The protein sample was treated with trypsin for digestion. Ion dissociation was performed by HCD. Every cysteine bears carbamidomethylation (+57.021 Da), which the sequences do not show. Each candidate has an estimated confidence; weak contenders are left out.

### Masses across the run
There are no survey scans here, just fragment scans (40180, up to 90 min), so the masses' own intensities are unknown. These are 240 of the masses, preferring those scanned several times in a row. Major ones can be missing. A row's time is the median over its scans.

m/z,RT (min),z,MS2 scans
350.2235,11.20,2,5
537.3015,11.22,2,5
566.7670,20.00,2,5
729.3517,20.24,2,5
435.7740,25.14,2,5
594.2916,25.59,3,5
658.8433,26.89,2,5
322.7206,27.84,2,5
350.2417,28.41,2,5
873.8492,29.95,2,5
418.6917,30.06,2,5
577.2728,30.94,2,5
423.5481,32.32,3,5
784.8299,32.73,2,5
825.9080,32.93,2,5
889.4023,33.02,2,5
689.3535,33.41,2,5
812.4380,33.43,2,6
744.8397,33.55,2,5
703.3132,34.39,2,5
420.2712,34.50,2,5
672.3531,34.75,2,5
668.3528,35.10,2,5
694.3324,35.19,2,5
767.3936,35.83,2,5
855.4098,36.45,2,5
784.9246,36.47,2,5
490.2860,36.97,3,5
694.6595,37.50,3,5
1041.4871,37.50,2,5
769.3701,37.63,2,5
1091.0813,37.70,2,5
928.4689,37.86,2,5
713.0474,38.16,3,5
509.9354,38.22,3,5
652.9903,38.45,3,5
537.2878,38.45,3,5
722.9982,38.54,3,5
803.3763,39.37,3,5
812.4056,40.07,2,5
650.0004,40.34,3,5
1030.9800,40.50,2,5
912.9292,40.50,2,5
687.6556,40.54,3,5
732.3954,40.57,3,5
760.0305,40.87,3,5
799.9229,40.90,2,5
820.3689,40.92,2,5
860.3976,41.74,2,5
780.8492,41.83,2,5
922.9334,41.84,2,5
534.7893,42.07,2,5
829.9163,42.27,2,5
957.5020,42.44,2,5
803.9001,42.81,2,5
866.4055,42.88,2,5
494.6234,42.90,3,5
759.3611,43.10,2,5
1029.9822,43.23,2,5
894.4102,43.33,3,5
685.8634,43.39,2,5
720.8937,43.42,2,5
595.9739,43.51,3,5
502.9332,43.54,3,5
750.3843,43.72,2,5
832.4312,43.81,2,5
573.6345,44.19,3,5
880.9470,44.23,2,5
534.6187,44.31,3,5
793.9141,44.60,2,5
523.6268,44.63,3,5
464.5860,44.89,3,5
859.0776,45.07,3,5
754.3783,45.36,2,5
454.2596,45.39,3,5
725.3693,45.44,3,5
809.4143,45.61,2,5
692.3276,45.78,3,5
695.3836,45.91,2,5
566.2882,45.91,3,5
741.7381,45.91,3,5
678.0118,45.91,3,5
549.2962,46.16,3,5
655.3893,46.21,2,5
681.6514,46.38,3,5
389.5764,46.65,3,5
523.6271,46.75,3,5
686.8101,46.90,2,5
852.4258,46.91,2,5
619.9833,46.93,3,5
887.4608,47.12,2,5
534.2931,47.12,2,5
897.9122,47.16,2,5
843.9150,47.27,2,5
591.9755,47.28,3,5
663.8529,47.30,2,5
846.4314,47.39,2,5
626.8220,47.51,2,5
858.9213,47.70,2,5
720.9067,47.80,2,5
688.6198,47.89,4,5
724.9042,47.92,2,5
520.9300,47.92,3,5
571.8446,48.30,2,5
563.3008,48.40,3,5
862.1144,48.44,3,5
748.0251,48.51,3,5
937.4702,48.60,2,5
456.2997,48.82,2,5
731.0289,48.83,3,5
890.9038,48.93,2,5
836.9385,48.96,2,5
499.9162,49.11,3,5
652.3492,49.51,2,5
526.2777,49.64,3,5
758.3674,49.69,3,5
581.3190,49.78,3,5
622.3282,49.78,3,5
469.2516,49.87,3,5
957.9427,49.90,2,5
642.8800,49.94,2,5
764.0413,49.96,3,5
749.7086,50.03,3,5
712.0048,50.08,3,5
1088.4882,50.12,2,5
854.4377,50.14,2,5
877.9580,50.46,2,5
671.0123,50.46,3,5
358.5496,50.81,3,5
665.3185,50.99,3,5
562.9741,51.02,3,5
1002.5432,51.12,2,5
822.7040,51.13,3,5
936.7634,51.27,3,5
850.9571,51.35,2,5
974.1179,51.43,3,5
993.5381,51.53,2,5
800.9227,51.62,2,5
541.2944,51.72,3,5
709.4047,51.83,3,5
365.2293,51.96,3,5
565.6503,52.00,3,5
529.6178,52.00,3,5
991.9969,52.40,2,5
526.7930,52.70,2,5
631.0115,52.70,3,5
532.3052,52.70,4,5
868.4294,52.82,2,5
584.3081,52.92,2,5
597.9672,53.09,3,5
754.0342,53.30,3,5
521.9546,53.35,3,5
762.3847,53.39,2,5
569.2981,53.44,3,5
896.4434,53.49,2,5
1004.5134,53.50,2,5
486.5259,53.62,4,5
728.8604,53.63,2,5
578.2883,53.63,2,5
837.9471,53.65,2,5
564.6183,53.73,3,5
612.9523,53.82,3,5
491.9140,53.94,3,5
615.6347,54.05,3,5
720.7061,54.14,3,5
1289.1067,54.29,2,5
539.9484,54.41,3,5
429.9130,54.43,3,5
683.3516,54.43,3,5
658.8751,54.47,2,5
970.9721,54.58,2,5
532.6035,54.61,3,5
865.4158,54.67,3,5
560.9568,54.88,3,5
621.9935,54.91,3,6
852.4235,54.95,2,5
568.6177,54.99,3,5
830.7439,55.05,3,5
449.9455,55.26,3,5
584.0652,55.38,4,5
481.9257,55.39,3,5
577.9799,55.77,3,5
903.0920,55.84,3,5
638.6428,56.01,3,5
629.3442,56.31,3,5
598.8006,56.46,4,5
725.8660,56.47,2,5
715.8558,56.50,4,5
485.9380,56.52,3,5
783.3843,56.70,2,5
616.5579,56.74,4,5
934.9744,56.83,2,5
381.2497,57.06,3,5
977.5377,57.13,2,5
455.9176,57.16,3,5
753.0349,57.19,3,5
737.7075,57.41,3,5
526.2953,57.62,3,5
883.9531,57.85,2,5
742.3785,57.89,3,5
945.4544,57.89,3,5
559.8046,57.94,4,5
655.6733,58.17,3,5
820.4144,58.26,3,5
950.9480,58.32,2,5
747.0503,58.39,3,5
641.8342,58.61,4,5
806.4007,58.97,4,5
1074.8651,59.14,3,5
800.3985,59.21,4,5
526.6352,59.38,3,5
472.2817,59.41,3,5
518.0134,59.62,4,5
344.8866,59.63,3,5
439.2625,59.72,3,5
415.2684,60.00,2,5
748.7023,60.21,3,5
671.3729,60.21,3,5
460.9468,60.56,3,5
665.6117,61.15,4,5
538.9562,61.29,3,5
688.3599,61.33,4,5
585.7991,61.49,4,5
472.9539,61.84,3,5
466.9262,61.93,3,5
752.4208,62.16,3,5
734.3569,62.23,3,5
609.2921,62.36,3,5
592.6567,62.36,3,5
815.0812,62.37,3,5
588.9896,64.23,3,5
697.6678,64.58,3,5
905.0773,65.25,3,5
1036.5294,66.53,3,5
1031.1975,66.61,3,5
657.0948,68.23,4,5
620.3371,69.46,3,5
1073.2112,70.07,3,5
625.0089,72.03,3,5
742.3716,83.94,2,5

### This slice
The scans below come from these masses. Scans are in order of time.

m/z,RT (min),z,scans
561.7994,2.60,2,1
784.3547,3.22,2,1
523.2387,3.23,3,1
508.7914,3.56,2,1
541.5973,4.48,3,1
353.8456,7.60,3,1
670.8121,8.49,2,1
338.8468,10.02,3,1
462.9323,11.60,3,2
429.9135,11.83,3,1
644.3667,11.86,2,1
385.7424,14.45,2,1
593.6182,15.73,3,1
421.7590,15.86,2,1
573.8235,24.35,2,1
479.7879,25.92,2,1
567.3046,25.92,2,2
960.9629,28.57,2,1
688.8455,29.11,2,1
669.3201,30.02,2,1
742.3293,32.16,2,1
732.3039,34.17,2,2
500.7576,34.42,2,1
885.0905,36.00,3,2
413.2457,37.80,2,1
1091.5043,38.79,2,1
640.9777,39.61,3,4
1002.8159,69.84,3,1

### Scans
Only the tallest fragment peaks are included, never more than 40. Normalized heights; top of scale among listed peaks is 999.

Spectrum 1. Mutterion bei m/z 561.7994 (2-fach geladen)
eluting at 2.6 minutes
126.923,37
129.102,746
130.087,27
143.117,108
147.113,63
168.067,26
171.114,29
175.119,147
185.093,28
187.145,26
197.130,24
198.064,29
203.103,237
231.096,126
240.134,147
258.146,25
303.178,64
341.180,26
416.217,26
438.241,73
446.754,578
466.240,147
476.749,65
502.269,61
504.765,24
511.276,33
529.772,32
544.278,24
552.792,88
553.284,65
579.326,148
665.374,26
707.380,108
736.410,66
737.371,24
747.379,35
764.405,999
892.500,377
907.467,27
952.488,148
Identified fragments:
m/z 175.119: y1
m/z 303.178: y2
m/z 466.240: y3
m/z 579.326: y4
m/z 707.380: y5
m/z 764.405: y6
m/z 892.500: y7
m/z 446.754: y7++
m/z 511.276: y8++
m/z 231.096: b2
m/z 416.217: b4
m/z 544.278: b5
m/z 747.379: y6-NH3
m/z 438.241: y7-NH3++
m/z 502.269: y8-H2O++
m/z 341.180: b3-H2O
m/z 203.103: a2
m/z 552.792: parent-H2O++
m/z 553.284: parent-NH3++
m/z 240.134: internal EK-H2O
m/z 258.146: internal EK
Suggested sequence: TEKGQIYQR, 0.99

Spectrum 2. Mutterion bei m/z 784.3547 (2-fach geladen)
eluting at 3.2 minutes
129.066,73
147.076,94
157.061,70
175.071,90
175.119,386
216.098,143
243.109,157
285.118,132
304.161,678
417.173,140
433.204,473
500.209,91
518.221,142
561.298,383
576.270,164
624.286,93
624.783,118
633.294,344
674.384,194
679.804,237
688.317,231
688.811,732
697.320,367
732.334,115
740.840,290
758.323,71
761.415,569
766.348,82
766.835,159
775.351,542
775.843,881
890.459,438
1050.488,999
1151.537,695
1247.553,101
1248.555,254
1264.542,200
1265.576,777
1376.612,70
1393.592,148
Identified fragments:
m/z 175.119: y1
m/z 304.161: y2
m/z 433.204: y3
m/z 561.298: y4
m/z 674.384: y5
m/z 761.415: y6
m/z 890.459: y7
m/z 1050.488: y8
m/z 1151.537: y9
m/z 576.270: y9++
m/z 1265.576: y10
m/z 633.294: y10++
m/z 697.320: y11++
m/z 740.840: y12++
m/z 175.071: b2
m/z 417.173: b4
m/z 518.221: b5
m/z 1264.542: b11
m/z 1393.592: b12
m/z 1248.555: y10-NH3
m/z 624.286: y10-H2O++
m/z 624.783: y10-NH3++
m/z 1376.612: y11-NH3
m/z 688.317: y11-H2O++
m/z 688.811: y11-NH3++
m/z 157.061: b2-H2O
m/z 285.118: b3-H2O
m/z 500.209: b5-H2O
m/z 147.076: a2
m/z 775.351: parent-H2O++
m/z 775.843: parent-NH3++
m/z 216.098: internal SQ
m/z 243.109: internal QN
Suggested sequence: SSQNTCESLKEER, 0.99

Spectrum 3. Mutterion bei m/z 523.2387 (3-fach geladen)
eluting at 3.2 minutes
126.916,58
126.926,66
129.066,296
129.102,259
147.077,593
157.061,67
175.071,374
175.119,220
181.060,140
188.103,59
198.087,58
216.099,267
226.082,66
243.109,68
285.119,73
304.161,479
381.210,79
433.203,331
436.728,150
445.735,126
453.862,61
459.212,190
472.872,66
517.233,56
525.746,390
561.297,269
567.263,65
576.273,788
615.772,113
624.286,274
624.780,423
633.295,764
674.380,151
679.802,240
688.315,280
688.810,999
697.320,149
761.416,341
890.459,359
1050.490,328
The same neutral mass as scan 2, in a different charge state and at about the same time. Recurring here: that scan's y4, y5, y6, y7, y8, y9++, y10++ and y11++.
Identified fragments:
m/z 175.119: y1
m/z 304.161: y2
m/z 433.203: y3
m/z 561.297: y4
m/z 674.380: y5
m/z 761.416: y6
m/z 381.210: y6++
m/z 890.459: y7
m/z 445.735: y7++
m/z 1050.490: y8
m/z 525.746: y8++
m/z 576.273: y9++
m/z 633.295: y10++
m/z 697.320: y11++
m/z 175.071: b2
m/z 436.728: y7-H2O++
m/z 567.263: y9-H2O++
m/z 624.286: y10-H2O++
m/z 624.780: y10-NH3++
m/z 688.315: y11-H2O++
m/z 688.810: y11-NH3++
m/z 157.061: b2-H2O
m/z 285.119: b3-H2O
m/z 147.077: a2
m/z 517.233: parent-H2O+++
m/z 188.103: internal SQ-CO
m/z 198.087: internal SQ-H2O
m/z 216.099: internal SQ
m/z 243.109: internal QN
Suggested sequence: SSQNTCESLKEER, 0.99

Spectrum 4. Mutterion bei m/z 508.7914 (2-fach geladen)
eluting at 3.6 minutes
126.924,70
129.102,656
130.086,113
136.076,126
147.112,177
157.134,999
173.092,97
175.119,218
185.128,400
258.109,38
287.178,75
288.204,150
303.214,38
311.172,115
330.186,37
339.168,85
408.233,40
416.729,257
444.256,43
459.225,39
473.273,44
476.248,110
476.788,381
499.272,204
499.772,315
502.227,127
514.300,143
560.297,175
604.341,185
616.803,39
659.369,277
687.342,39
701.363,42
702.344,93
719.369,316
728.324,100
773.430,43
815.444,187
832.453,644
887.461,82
Identified fragments:
m/z 147.112: y1
m/z 476.248: y4
m/z 604.341: y5
m/z 719.369: y6
m/z 832.453: y7
m/z 416.729: y7++
m/z 473.273: y8++
m/z 185.128: b2
m/z 129.102: y1-H2O
m/z 130.086: y1-NH3
m/z 459.225: y4-NH3
m/z 701.363: y6-H2O
m/z 702.344: y6-NH3
m/z 157.134: a2
Suggested sequence: AILDKNTNK, 0.98

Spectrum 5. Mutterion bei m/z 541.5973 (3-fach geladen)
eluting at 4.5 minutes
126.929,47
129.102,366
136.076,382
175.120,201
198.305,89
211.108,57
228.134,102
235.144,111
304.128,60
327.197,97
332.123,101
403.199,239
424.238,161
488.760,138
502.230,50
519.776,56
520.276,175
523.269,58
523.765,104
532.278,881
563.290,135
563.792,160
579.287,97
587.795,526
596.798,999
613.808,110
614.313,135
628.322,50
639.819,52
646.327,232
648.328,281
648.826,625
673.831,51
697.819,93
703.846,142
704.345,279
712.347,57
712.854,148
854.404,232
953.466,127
Identified fragments:
m/z 175.120: y1
m/z 424.238: y7++
m/z 488.760: y8++
m/z 532.278: y9++
m/z 596.798: y10++
m/z 646.327: y11++
m/z 332.123: b3
m/z 523.269: y9-H2O++
m/z 523.765: y9-NH3++
m/z 587.795: y10-H2O++
m/z 304.128: a3
m/z 136.076: imm Y
Suggested sequence: [Gln->pyro-Glu]-QGYVESESNNKTKR, 0.90

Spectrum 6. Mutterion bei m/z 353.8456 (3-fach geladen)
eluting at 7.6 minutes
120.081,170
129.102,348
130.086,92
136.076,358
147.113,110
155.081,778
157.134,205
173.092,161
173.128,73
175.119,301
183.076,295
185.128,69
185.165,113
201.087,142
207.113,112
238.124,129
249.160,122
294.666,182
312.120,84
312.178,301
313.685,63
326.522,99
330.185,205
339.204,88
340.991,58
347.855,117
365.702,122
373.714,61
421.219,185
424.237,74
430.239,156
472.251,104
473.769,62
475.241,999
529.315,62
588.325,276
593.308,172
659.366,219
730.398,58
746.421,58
Identified fragments:
m/z 175.119: y1
m/z 312.178: y2
m/z 475.241: y3
m/z 238.124: y3++
m/z 588.325: y4
m/z 294.666: y4++
m/z 659.366: y5
m/z 330.185: y5++
m/z 730.398: y6
m/z 365.702: y6++
m/z 201.087: b2
m/z 421.219: y7-H2O++
m/z 183.076: b2-H2O
m/z 312.120: b3-H2O
m/z 173.092: a2
m/z 157.134: internal AI-CO
m/z 185.128: internal AI
m/z 136.076: imm Y
Suggested sequence: EAEAAIYHR, 0.99

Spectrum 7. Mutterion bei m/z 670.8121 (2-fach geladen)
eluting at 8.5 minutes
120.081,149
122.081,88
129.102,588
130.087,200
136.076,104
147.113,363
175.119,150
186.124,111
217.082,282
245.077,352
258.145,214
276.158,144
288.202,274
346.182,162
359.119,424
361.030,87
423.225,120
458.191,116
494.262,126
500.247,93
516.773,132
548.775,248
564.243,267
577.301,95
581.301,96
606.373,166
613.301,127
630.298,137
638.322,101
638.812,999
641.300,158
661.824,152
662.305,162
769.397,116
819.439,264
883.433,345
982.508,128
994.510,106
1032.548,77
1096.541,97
Identified fragments:
m/z 147.113: y1
m/z 276.158: y2
m/z 423.225: y3
m/z 494.262: y4
m/z 641.300: y5
m/z 769.397: y6
m/z 883.433: y7
m/z 982.508: y8
m/z 1096.541: y9
m/z 548.775: y9++
m/z 613.301: y10++
m/z 245.077: b2
m/z 359.119: b3
m/z 458.191: b4
m/z 129.102: y1-H2O
m/z 130.087: y1-NH3
m/z 258.145: y2-H2O
m/z 577.301: y5-CH4SO
m/z 819.439: y7-CH4SO
m/z 1032.548: y9-CH4SO
m/z 581.301: y10-CH4SO++
m/z 217.082: a2
m/z 638.812: parent-CH4SO++
m/z 662.305: parent-NH3++
m/z 120.081: imm F
Suggested sequence: DENVNKM[Oxidation]AFEK, 0.99

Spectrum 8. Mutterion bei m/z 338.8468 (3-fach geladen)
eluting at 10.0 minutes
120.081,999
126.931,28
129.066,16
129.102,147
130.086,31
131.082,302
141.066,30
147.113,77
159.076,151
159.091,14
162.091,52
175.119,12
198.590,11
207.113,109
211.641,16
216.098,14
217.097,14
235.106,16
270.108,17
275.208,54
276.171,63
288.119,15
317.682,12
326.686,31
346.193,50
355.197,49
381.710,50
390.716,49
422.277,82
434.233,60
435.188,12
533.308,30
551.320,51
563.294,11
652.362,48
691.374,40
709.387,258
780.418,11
Identified fragments:
m/z 147.113: y1
m/z 275.208: y2
m/z 422.277: y3
m/z 211.641: y3++
m/z 551.320: y4
m/z 652.362: y5
m/z 326.686: y5++
m/z 709.387: y6
m/z 355.197: y6++
m/z 780.418: y7
m/z 390.716: y7++
m/z 434.233: y8++
m/z 235.106: b2
m/z 129.102: y1-H2O
m/z 130.086: y1-NH3
m/z 533.308: y4-H2O
m/z 317.682: y5-H2O++
m/z 691.374: y6-H2O
m/z 346.193: y6-H2O++
m/z 381.710: y7-H2O++
m/z 217.097: b2-H2O
m/z 207.113: a2
m/z 129.066: internal AG
m/z 131.082: internal SA-CO
m/z 141.066: internal SA-H2O
m/z 159.076: internal SA
m/z 216.098: internal SAG
m/z 270.108: internal GTE-H2O
m/z 276.171: internal FK
m/z 288.119: internal GTE
m/z 435.188: internal GTEF
m/z 120.081: imm F
Suggested sequence: FSAGTEFKK, 0.99

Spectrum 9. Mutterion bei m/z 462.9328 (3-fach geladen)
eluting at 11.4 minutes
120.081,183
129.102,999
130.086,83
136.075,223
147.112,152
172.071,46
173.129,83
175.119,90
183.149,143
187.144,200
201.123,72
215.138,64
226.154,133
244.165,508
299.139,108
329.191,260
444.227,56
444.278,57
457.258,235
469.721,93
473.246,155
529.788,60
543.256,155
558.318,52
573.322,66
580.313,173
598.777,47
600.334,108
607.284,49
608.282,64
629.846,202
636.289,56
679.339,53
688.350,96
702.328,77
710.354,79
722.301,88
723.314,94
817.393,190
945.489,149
Identified fragments:
m/z 147.112: y1
m/z 244.165: y2
m/z 444.278: y4
m/z 573.322: y5
m/z 688.350: y6
m/z 817.393: y7
m/z 945.489: y8
m/z 473.246: y8++
m/z 529.788: y9++
m/z 629.846: y11++
m/z 129.102: y1-H2O
m/z 130.086: y1-NH3
m/z 226.154: y2-H2O
m/z 457.258: parent-NH3+++
Suggested sequence: KISIKEDESLPK, 0.99

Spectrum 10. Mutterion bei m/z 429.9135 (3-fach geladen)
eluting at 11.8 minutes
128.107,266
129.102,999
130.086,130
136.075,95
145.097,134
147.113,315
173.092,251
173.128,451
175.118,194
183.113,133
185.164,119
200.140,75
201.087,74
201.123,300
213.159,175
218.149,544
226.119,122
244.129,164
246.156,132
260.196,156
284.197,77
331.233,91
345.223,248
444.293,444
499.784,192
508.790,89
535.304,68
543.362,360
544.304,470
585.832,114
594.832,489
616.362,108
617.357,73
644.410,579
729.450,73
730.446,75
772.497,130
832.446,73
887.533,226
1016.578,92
Identified fragments:
m/z 175.118: y1
m/z 246.156: y2
m/z 345.223: y3
m/z 444.293: y4
m/z 543.362: y5
m/z 644.410: y6
m/z 772.497: y7
m/z 887.533: y8
m/z 1016.578: y9
m/z 508.790: y9++
m/z 544.304: y10++
m/z 594.832: y11++
m/z 201.123: b2
m/z 499.784: y9-H2O++
m/z 535.304: y10-H2O++
m/z 585.832: y11-H2O++
m/z 183.113: b2-H2O
m/z 173.128: a2
m/z 145.097: internal TA-CO
m/z 173.092: internal TA
m/z 201.087: internal AE
m/z 244.129: internal DK
Suggested sequence: VTAEDKTVVVAR, 0.99

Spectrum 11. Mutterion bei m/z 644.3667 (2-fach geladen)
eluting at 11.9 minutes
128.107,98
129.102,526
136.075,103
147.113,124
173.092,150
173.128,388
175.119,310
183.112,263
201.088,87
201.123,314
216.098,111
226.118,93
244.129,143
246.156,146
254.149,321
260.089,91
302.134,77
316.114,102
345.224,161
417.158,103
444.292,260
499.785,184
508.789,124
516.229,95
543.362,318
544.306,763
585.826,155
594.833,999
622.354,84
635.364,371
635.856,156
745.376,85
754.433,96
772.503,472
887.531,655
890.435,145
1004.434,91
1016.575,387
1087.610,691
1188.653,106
Same neutral mass as scan 10, at another charge and at about the same time. The peaks in common include that scan's y4, y5, y7, y8, y9, y9++, y10++ and y11++.
Identified fragments:
m/z 175.119: y1
m/z 246.156: y2
m/z 345.224: y3
m/z 444.292: y4
m/z 543.362: y5
m/z 772.503: y7
m/z 887.531: y8
m/z 1016.575: y9
m/z 508.789: y9++
m/z 1087.610: y10
m/z 544.306: y10++
m/z 1188.653: y11
m/z 594.833: y11++
m/z 201.123: b2
m/z 516.229: b5
m/z 745.376: b7
m/z 499.785: y9-H2O++
m/z 585.826: y11-H2O++
m/z 183.112: b2-H2O
m/z 254.149: b3-H2O
m/z 173.128: a2
m/z 635.364: parent-H2O++
m/z 635.856: parent-NH3++
m/z 173.092: internal TA
m/z 201.088: internal AE
m/z 244.129: internal DK
m/z 302.134: internal TAE
m/z 316.114: internal AED
m/z 417.158: internal TAED
Suggested sequence: VTAEDKTVVVAR, 0.99

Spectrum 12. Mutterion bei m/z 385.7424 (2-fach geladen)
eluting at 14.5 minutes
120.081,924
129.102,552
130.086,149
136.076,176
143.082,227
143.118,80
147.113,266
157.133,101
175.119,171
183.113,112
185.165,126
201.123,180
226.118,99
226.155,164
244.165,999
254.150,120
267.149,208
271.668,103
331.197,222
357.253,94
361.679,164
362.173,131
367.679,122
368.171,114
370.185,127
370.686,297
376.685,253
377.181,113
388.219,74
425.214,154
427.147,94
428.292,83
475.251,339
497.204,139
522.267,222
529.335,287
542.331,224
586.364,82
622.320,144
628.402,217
Identified fragments:
m/z 147.113: y1
m/z 244.165: y2
m/z 357.253: y3
m/z 428.292: y4
m/z 529.335: y5
m/z 628.402: y6
m/z 143.082: b2
m/z 129.102: y1-H2O
m/z 130.086: y1-NH3
m/z 226.155: y2-H2O
Suggested sequence: AAVTAIPK, 0.95

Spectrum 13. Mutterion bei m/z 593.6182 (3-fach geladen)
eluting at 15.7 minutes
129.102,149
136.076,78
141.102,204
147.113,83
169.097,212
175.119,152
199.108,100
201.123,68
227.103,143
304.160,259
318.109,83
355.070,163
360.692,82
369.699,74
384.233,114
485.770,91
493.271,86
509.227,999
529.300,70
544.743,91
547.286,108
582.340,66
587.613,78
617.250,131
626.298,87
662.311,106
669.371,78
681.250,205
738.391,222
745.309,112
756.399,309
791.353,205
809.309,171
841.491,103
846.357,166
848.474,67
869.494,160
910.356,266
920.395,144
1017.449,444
Identified fragments:
m/z 175.119: y1
m/z 304.160: y2
m/z 681.250: y5
m/z 809.309: y6
m/z 910.356: y7
m/z 384.233: b3
m/z 582.340: b5
m/z 669.371: b6
m/z 756.399: b7
m/z 485.770: b9++
m/z 617.250: y5-CH4SO
m/z 745.309: y6-CH4SO
m/z 846.357: y7-CH4SO
m/z 738.391: b7-H2O
m/z 369.699: b7-H2O++
m/z 587.613: parent-H2O+++
Suggested sequence: NRIPTSSLTQDM[Oxidation]DER, 0.70 or NRLPTSSLTQDM[Oxidation]DER, 0.30
The I/L forms fit the peaks equally well.

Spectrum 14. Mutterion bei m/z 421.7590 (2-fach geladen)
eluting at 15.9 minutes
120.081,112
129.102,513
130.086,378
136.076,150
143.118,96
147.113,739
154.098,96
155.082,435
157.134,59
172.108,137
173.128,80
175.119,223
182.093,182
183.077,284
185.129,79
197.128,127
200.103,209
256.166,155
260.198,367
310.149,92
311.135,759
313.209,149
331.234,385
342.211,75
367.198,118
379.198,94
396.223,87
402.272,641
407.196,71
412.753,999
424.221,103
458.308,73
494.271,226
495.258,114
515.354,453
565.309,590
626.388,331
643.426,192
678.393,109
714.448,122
Identified fragments:
m/z 147.113: y1
m/z 260.198: y2
m/z 331.234: y3
m/z 402.272: y4
m/z 515.354: y5
m/z 714.448: y7
m/z 200.103: b2
m/z 129.102: y1-H2O
m/z 130.086: y1-NH3
m/z 626.388: y6-NH3
m/z 182.093: b2-H2O
m/z 183.077: b2-NH3
m/z 310.149: b3-H2O
m/z 311.135: b3-NH3
m/z 424.221: b4-NH3
m/z 494.271: b5-H2O
m/z 495.258: b5-NH3
m/z 565.309: b6-H2O
m/z 678.393: b7-H2O
m/z 172.108: a2
m/z 412.753: parent-H2O++
m/z 157.134: internal LA-CO
m/z 185.129: internal LA
m/z 256.166: internal LAA
Suggested sequence: QAQLAALK, 0.99

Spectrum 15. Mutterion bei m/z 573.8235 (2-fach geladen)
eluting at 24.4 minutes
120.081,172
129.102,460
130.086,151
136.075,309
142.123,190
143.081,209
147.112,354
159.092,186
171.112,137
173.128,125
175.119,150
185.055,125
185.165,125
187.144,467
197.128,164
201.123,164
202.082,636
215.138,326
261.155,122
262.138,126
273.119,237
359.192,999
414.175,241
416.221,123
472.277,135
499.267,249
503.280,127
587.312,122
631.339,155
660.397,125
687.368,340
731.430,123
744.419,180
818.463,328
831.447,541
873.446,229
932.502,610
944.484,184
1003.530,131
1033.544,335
Identified fragments:
m/z 147.112: y1
m/z 261.155: y2
m/z 503.280: y4
m/z 631.339: y5
m/z 744.419: y6
m/z 831.447: y7
m/z 932.502: y8
m/z 1033.544: y9
m/z 215.138: b2
m/z 129.102: y1-H2O
m/z 130.086: y1-NH3
m/z 197.128: b2-H2O
m/z 187.144: a2
Suggested sequence: ITTSLQELNK, 0.99

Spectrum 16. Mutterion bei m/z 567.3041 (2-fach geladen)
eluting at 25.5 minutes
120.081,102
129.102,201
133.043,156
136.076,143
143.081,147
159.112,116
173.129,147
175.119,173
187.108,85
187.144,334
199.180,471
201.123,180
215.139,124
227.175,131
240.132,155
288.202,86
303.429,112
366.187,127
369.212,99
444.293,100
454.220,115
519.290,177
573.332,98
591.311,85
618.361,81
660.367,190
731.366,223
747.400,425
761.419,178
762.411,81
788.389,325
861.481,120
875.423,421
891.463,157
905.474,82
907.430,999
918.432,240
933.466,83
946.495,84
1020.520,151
Identified fragments:
m/z 175.119: y1
m/z 288.202: y2
m/z 444.293: y4
m/z 573.332: y5
m/z 660.367: y6
m/z 747.400: y7
m/z 907.430: y8
m/z 454.220: y8++
m/z 1020.520: y9
m/z 227.175: b2
m/z 199.180: a2
m/z 133.043: imm C(cam)
Suggested sequence: ILCSSEGVLR, 0.99

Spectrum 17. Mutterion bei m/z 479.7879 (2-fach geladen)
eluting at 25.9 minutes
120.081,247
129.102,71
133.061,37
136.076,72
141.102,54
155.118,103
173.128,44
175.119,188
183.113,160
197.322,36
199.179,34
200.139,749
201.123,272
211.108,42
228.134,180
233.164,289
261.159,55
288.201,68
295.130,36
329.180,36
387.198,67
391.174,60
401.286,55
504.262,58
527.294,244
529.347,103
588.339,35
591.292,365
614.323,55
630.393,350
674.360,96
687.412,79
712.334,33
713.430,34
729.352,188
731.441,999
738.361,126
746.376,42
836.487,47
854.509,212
Identified fragments:
m/z 175.119: y1
m/z 288.201: y2
m/z 401.286: y3
m/z 529.347: y4
m/z 630.393: y5
m/z 731.441: y6
m/z 228.134: b2
m/z 329.180: b3
m/z 713.430: y6-H2O
m/z 211.108: b2-NH3
m/z 200.139: a2
Suggested sequence: NLTTQIIR, 0.99

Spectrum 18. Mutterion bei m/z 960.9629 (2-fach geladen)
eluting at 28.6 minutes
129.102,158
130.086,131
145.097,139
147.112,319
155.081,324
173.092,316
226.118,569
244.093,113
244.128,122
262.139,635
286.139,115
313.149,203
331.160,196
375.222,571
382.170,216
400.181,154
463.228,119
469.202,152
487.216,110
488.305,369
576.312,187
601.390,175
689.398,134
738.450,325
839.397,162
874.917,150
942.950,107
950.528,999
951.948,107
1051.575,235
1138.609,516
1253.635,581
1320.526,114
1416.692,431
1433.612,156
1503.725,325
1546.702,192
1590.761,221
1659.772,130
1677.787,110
Identified fragments:
m/z 147.112: y1
m/z 262.139: y2
m/z 375.222: y3
m/z 488.305: y4
m/z 601.390: y5
m/z 738.450: y6
m/z 950.528: y8
m/z 1051.575: y9
m/z 1138.609: y10
m/z 1253.635: y11
m/z 1416.692: y12
m/z 1503.725: y13
m/z 1590.761: y14
m/z 1677.787: y15
m/z 839.397: y15++
m/z 874.917: y16++
m/z 173.092: b2
m/z 244.128: b3
m/z 331.160: b4
m/z 1320.526: b13
m/z 1433.612: b14
m/z 1546.702: b15
m/z 1659.772: b16
m/z 129.102: y1-H2O
m/z 130.086: y1-NH3
m/z 155.081: b2-H2O
m/z 226.118: b3-H2O
m/z 313.149: b4-H2O
m/z 400.181: b5-H2O
m/z 487.216: b6-H2O
m/z 145.097: a2
m/z 951.948: parent-H2O++
m/z 286.139: internal STP
m/z 463.228: internal PDHL
m/z 576.312: internal PDHLI
m/z 689.398: internal PDHLII
Suggested sequence: ATASSSYDSTPDHLIIDK, 0.99

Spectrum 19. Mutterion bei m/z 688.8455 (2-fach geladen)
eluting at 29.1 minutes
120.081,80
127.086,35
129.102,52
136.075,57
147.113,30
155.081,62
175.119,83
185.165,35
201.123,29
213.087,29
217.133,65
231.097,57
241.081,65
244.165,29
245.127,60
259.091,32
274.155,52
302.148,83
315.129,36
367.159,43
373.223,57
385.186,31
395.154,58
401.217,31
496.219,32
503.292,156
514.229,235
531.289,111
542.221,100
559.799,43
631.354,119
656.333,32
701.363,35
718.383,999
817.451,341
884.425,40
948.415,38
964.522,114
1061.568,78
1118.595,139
Identified fragments:
m/z 175.119: y1
m/z 503.292: y5
m/z 631.354: y6
m/z 718.383: y7
m/z 817.451: y8
m/z 964.522: y9
m/z 1061.568: y10
m/z 531.289: y10++
m/z 1118.595: y11
m/z 559.799: y11++
m/z 259.091: b2
m/z 701.363: y7-NH3
m/z 241.081: b2-H2O
m/z 395.154: b4-H2O
m/z 542.221: b5-H2O
m/z 231.097: a2
m/z 127.086: internal GP-CO
m/z 155.081: internal GP
m/z 217.133: internal PF-CO
m/z 245.127: internal PF
m/z 302.148: internal GPF
m/z 401.217: internal GPFV
m/z 120.081: imm F
Suggested sequence: EEGPFVSQGSALR, 0.99

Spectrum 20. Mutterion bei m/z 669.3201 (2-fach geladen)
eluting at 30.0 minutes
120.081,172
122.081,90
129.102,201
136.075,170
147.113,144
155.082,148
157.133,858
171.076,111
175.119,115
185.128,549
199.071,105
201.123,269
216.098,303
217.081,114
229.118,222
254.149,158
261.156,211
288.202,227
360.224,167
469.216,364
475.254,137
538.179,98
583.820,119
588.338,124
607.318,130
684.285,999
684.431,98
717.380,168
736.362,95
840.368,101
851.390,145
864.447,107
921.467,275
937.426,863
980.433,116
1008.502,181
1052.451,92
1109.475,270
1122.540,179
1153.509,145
Identified fragments:
m/z 147.113: y1
m/z 261.156: y3
m/z 360.224: y4
m/z 475.254: y5
m/z 588.338: y6
m/z 717.380: y7
m/z 864.447: y8
m/z 921.467: y9
m/z 1008.502: y10
m/z 1122.540: y11
m/z 216.098: b2
m/z 129.102: y1-H2O
m/z 199.071: b2-NH3
m/z 120.081: imm F
Suggested sequence: TNNSGFEIDVGGK, 0.99

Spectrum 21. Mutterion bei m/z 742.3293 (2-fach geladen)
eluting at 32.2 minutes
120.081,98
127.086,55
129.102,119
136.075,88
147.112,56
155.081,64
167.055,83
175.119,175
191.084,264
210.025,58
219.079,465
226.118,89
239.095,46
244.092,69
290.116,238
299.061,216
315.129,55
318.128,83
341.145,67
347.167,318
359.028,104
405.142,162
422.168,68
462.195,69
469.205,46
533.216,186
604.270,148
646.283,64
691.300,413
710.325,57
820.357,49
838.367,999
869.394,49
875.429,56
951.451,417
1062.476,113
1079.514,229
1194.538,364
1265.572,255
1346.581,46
Identified fragments:
m/z 175.119: y1
m/z 347.167: y3
m/z 462.195: y4
m/z 604.270: y6
m/z 691.300: y7
m/z 838.367: y8
m/z 951.451: y9
m/z 1079.514: y10
m/z 1194.538: y11
m/z 1265.572: y12
m/z 219.079: b2
m/z 290.116: b3
m/z 405.142: b4
m/z 646.283: b6
m/z 820.357: y8-H2O
m/z 1062.476: y10-NH3
m/z 155.081: b2-CH4SO
m/z 226.118: b3-CH4SO
m/z 341.145: b4-CH4SO
m/z 469.205: b5-CH4SO
m/z 191.084: a2
m/z 710.325: parent-CH4SO++
m/z 244.092: internal DQ
m/z 315.129: internal ADQ
m/z 120.081: imm F
Suggested sequence: M[Oxidation]AADQIFSAADGDR, 0.99

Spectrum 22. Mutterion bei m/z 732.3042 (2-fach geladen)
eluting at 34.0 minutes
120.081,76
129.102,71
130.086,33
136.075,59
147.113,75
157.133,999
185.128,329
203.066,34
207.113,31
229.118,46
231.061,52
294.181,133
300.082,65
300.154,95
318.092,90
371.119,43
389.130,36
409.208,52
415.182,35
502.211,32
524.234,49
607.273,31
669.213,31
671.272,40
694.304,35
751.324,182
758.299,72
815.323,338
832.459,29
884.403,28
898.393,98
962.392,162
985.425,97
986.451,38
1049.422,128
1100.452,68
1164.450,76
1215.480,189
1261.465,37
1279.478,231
Identified fragments:
m/z 147.113: y1
m/z 294.181: y2
m/z 409.208: y3
m/z 524.234: y4
m/z 671.272: y5
m/z 758.299: y6
m/z 815.323: y7
m/z 962.392: y8
m/z 1049.422: y9
m/z 1164.450: y10
m/z 1279.478: y11
m/z 185.128: b2
m/z 300.154: b3
m/z 415.182: b4
m/z 502.211: b5
m/z 129.102: y1-H2O
m/z 130.086: y1-NH3
m/z 607.273: y5-CH4SO
m/z 694.304: y6-CH4SO
m/z 751.324: y7-CH4SO
m/z 898.393: y8-CH4SO
m/z 985.425: y9-CH4SO
m/z 1100.452: y10-CH4SO
m/z 1215.480: y11-CH4SO
m/z 1261.465: y11-H2O
m/z 157.133: a2
m/z 203.066: internal DS
m/z 229.118: internal ID
m/z 231.061: internal DD
m/z 300.082: internal DDS-H2O
m/z 318.092: internal DDS
m/z 120.081: imm F
Suggested sequence: AIDDSFGSM[Oxidation]DDFK, 0.99

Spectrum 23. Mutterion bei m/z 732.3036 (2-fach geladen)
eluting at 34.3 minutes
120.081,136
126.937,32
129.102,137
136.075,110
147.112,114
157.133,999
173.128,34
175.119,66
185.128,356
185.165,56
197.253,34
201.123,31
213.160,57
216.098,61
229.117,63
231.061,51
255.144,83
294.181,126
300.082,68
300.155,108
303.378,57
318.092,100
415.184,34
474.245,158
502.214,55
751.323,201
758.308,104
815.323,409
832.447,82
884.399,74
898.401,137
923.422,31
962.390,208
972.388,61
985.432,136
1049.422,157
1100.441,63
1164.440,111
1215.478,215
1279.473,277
The same precursor as scan 22 and at about the same time. The peaks in common include scan 22's y1, y2, y6, y7, y8, y9, y10 and y11.
Identified fragments:
m/z 147.112: y1
m/z 294.181: y2
m/z 758.308: y6
m/z 815.323: y7
m/z 962.390: y8
m/z 1049.422: y9
m/z 1164.440: y10
m/z 1279.473: y11
m/z 185.128: b2
m/z 300.155: b3
m/z 415.184: b4
m/z 502.214: b5
m/z 129.102: y1-H2O
m/z 751.323: y7-CH4SO
m/z 1215.478: y11-CH4SO
m/z 157.133: a2
m/z 201.123: internal ID-CO
m/z 229.117: internal ID
m/z 231.061: internal DD
m/z 300.082: internal DDS-H2O
m/z 318.092: internal DDS
m/z 120.081: imm F
Suggested sequence: AIDDSFGSM[Oxidation]DDFK, 0.99

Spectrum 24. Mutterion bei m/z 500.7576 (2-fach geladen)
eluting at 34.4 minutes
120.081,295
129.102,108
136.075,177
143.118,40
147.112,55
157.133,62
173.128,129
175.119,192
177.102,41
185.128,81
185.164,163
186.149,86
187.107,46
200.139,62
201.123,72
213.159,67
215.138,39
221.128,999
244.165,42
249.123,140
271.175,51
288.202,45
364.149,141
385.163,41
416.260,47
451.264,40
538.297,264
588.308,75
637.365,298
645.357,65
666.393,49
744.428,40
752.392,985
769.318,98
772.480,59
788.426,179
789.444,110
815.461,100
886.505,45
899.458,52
Identified fragments:
m/z 175.119: y1
m/z 288.202: y2
m/z 451.264: y3
m/z 538.297: y4
m/z 637.365: y5
m/z 752.392: y6
m/z 899.458: y7
m/z 249.123: b2
m/z 364.149: b3
m/z 271.175: y2-NH3
m/z 221.128: a2
m/z 187.107: internal VS
m/z 120.081: imm F
m/z 136.075: imm Y
Suggested sequence: TFDVSYIR, 0.99

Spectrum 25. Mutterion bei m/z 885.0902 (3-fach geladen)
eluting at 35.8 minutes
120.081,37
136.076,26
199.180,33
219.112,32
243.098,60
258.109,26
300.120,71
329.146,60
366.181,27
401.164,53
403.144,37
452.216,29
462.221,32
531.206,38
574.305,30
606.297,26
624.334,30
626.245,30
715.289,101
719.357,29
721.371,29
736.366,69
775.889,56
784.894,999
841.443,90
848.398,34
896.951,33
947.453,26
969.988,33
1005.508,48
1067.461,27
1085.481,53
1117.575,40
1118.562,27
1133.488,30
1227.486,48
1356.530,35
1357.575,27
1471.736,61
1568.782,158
Identified fragments:
m/z 462.221: y4
m/z 719.357: y6
m/z 848.398: y7
m/z 1117.575: y10
m/z 1471.736: y13
m/z 736.366: y13++
m/z 1568.782: y14
m/z 784.894: y14++
m/z 841.443: y15++
m/z 969.988: y17++
m/z 1005.508: y18++
m/z 243.098: b2
m/z 300.120: b3
m/z 401.164: b4
m/z 715.289: b7
m/z 1085.481: b10
m/z 775.889: y14-H2O++
m/z 896.951: y16-NH3++
m/z 626.245: b6-H2O
m/z 1067.461: b10-H2O
m/z 258.109: internal EQ
m/z 329.146: internal QAE
m/z 403.144: internal EGTD
m/z 452.216: internal PPQE
m/z 624.334: internal PQEGLV
Suggested sequence: [Acetyl]-AEGTDQAEQLPPQEGLVEEKGEEK, 0.99

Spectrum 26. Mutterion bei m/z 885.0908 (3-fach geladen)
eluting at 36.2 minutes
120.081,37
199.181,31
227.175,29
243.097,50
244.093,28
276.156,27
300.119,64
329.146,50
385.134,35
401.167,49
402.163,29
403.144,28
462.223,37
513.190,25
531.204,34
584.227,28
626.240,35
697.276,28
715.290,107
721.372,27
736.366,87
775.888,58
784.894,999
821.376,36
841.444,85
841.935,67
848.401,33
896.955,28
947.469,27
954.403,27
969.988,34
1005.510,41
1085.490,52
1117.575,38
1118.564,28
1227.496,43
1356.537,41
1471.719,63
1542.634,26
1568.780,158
The same precursor as scan 25 and at about the same time. Shared peaks include scan 25's y10, y13, y13++, y14, y14++, y15++, y17++ and y18++.
Identified fragments:
m/z 276.156: y2
m/z 462.223: y4
m/z 848.401: y7
m/z 947.469: y8
m/z 1117.575: y10
m/z 1471.719: y13
m/z 736.366: y13++
m/z 1568.780: y14
m/z 784.894: y14++
m/z 841.444: y15++
m/z 969.988: y17++
m/z 1005.510: y18++
m/z 243.097: b2
m/z 300.119: b3
m/z 401.167: b4
m/z 715.290: b7
m/z 775.888: y14-H2O++
m/z 896.955: y16-NH3++
m/z 626.240: b6-H2O
m/z 697.276: b7-H2O
m/z 244.093: internal DQ
m/z 329.146: internal QAE
m/z 402.163: internal GTDQ
m/z 403.144: internal EGTD
Suggested sequence: [Acetyl]-AEGTDQAEQLPPQEGLVEEKGEEK, 0.99

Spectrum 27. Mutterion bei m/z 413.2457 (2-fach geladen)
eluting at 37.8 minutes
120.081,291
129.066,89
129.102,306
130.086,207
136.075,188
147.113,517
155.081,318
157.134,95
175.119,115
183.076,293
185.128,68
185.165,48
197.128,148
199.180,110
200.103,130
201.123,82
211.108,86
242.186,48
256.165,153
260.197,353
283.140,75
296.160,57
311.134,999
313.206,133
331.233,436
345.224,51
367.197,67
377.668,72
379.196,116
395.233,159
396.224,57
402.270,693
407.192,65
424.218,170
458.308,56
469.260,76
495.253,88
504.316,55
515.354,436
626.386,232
Against scan 14, this peptide measures about 17.03 Da lighter. The peaks in common include that scan's y1, y2, y3, y4 and y5. Shifted by that mass: that scan's b2 to 183.076.
Identified fragments:
m/z 147.113: y1
m/z 260.197: y2
m/z 331.233: y3
m/z 402.270: y4
m/z 515.354: y5
m/z 183.076: b2
m/z 311.134: b3
m/z 424.218: b4
m/z 495.253: b5
m/z 129.102: y1-H2O
m/z 130.086: y1-NH3
m/z 242.186: y2-H2O
m/z 626.386: y6-NH3
m/z 407.192: b4-NH3
m/z 155.081: a2
m/z 283.140: a3
m/z 396.224: a4
m/z 157.134: internal LA-CO
m/z 185.128: internal LA
m/z 200.103: internal AQ
m/z 256.165: internal LAA
Suggested sequence: [Gln->pyro-Glu]-QAQLAALK, 0.98

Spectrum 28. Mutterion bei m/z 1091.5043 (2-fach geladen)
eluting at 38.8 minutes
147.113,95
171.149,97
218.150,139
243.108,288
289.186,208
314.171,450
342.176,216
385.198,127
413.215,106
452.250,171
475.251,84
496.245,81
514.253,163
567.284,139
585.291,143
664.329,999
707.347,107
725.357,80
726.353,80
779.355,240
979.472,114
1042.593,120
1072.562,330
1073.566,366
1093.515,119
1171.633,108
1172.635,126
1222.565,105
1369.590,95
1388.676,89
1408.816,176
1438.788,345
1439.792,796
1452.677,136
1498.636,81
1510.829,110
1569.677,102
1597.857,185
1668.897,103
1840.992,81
Identified fragments:
m/z 147.113: y1
m/z 218.150: y2
m/z 289.186: y3
m/z 452.250: y4
m/z 664.329: y6
m/z 779.355: y7
m/z 979.472: y9
m/z 1093.515: y10
m/z 1222.565: y11
m/z 1369.590: y12
m/z 1498.636: y13
m/z 1569.677: y14
m/z 314.171: b3
m/z 171.149: a2
Suggested sequence: VVDVAEAEM[Oxidation]ENSLDPDYAAK, 0.90
Further peaks fit a co-eluting peptide: NQVATASAPAVVPSGDKIGEAAK [z=2] - b2 243.108, b3 342.176, b4 413.215, y5 475.251, y11 1072.562, y12 1171.633, y15 1438.788

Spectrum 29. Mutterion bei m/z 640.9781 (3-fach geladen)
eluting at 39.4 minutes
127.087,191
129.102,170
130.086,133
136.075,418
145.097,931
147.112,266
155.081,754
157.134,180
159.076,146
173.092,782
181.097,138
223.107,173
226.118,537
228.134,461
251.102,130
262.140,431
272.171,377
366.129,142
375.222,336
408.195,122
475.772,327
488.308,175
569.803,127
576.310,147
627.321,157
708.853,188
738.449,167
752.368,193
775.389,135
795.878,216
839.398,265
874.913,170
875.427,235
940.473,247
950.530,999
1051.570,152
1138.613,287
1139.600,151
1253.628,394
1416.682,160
The same neutral mass as scan 18, at another charge, but 11 min later. The peaks in common include that scan's y6, y8, y9, y10, y11, y12, y15++ and y16++.
Identified fragments:
m/z 147.112: y1
m/z 262.140: y2
m/z 375.222: y3
m/z 488.308: y4
m/z 738.449: y6
m/z 950.530: y8
m/z 475.772: y8++
m/z 1051.570: y9
m/z 1138.613: y10
m/z 569.803: y10++
m/z 1253.628: y11
m/z 627.321: y11++
m/z 1416.682: y12
m/z 708.853: y12++
m/z 752.368: y13++
m/z 795.878: y14++
m/z 839.398: y15++
m/z 874.913: y16++
m/z 173.092: b2
m/z 129.102: y1-H2O
m/z 130.086: y1-NH3
m/z 155.081: b2-H2O
m/z 226.118: b3-H2O
m/z 145.097: a2
m/z 159.076: internal AS
m/z 223.107: internal SY-CO
m/z 251.102: internal SY
m/z 366.129: internal SYD
m/z 576.310: internal PDHLI
m/z 136.075: imm Y
Suggested sequence: ATASSSYDSTPDHLIIDK, 0.99

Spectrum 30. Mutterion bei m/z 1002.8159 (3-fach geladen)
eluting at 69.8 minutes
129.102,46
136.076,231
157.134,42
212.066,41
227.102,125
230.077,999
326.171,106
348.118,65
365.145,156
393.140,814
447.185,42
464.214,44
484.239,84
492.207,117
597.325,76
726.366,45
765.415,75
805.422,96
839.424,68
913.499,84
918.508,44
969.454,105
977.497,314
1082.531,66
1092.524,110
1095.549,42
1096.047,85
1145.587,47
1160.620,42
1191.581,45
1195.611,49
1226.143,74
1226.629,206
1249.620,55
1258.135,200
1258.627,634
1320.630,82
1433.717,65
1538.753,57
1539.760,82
Identified fragments:
m/z 765.415: y6
m/z 977.497: y8
m/z 1092.524: y9
m/z 1191.581: y10
m/z 1320.630: y11
m/z 1433.717: y12
m/z 1095.549: y19++
m/z 1258.135: y22++
m/z 230.077: b2
m/z 393.140: b3
m/z 492.207: b4
m/z 129.102: y1-H2O
m/z 913.499: y8-CH4SO
m/z 1249.620: y22-NH3++
m/z 212.066: b2-H2O
m/z 365.145: a3
m/z 464.214: a4
m/z 227.102: internal PE
m/z 326.171: internal VPE
m/z 484.239: internal PEVSA
m/z 597.325: internal PEVSAI
m/z 136.076: imm Y
m/z 1096.047: y19++ isotope
Suggested sequence: DNYVPEVSAIEQDIIEVDPDTKEM[Oxidation]LK, 0.90

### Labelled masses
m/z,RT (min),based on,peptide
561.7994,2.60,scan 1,TEKGQIYQR
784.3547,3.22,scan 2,SSQNTCESLKEER
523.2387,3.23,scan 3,SSQNTCESLKEER
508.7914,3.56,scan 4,AILDKNTNK
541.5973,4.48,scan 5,[Gln->pyro-Glu]-QGYVESESNNKTKR
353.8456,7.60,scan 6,EAEAAIYHR
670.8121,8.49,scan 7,DENVNKM[Oxidation]AFEK
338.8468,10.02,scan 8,FSAGTEFKK
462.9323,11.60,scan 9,KISIKEDESLPK
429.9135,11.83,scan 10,VTAEDKTVVVAR
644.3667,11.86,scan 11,VTAEDKTVVVAR
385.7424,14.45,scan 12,AAVTAIPK
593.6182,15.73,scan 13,NRIPTSSLTQDM[Oxidation]DER (I or L uncertain)
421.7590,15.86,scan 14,QAQLAALK
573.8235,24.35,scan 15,ITTSLQELNK
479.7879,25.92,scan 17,NLTTQIIR
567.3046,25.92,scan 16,ILCSSEGVLR
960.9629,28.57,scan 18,ATASSSYDSTPDHLIIDK
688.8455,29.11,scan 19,EEGPFVSQGSALR
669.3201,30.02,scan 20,TNNSGFEIDVGGK
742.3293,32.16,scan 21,M[Oxidation]AADQIFSAADGDR
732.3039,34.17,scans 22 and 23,AIDDSFGSM[Oxidation]DDFK
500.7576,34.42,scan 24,TFDVSYIR
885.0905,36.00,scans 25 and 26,[Acetyl]-AEGTDQAEQLPPQEGLVEEKGEEK
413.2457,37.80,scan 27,[Gln->pyro-Glu]-QAQLAALK
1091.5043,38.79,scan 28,VVDVAEAEM[Oxidation]ENSLDPDYAAK
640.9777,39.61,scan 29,ATASSSYDSTPDHLIIDK
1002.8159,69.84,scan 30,DNYVPEVSAIEQDIIEVDPDTKEM[Oxidation]LK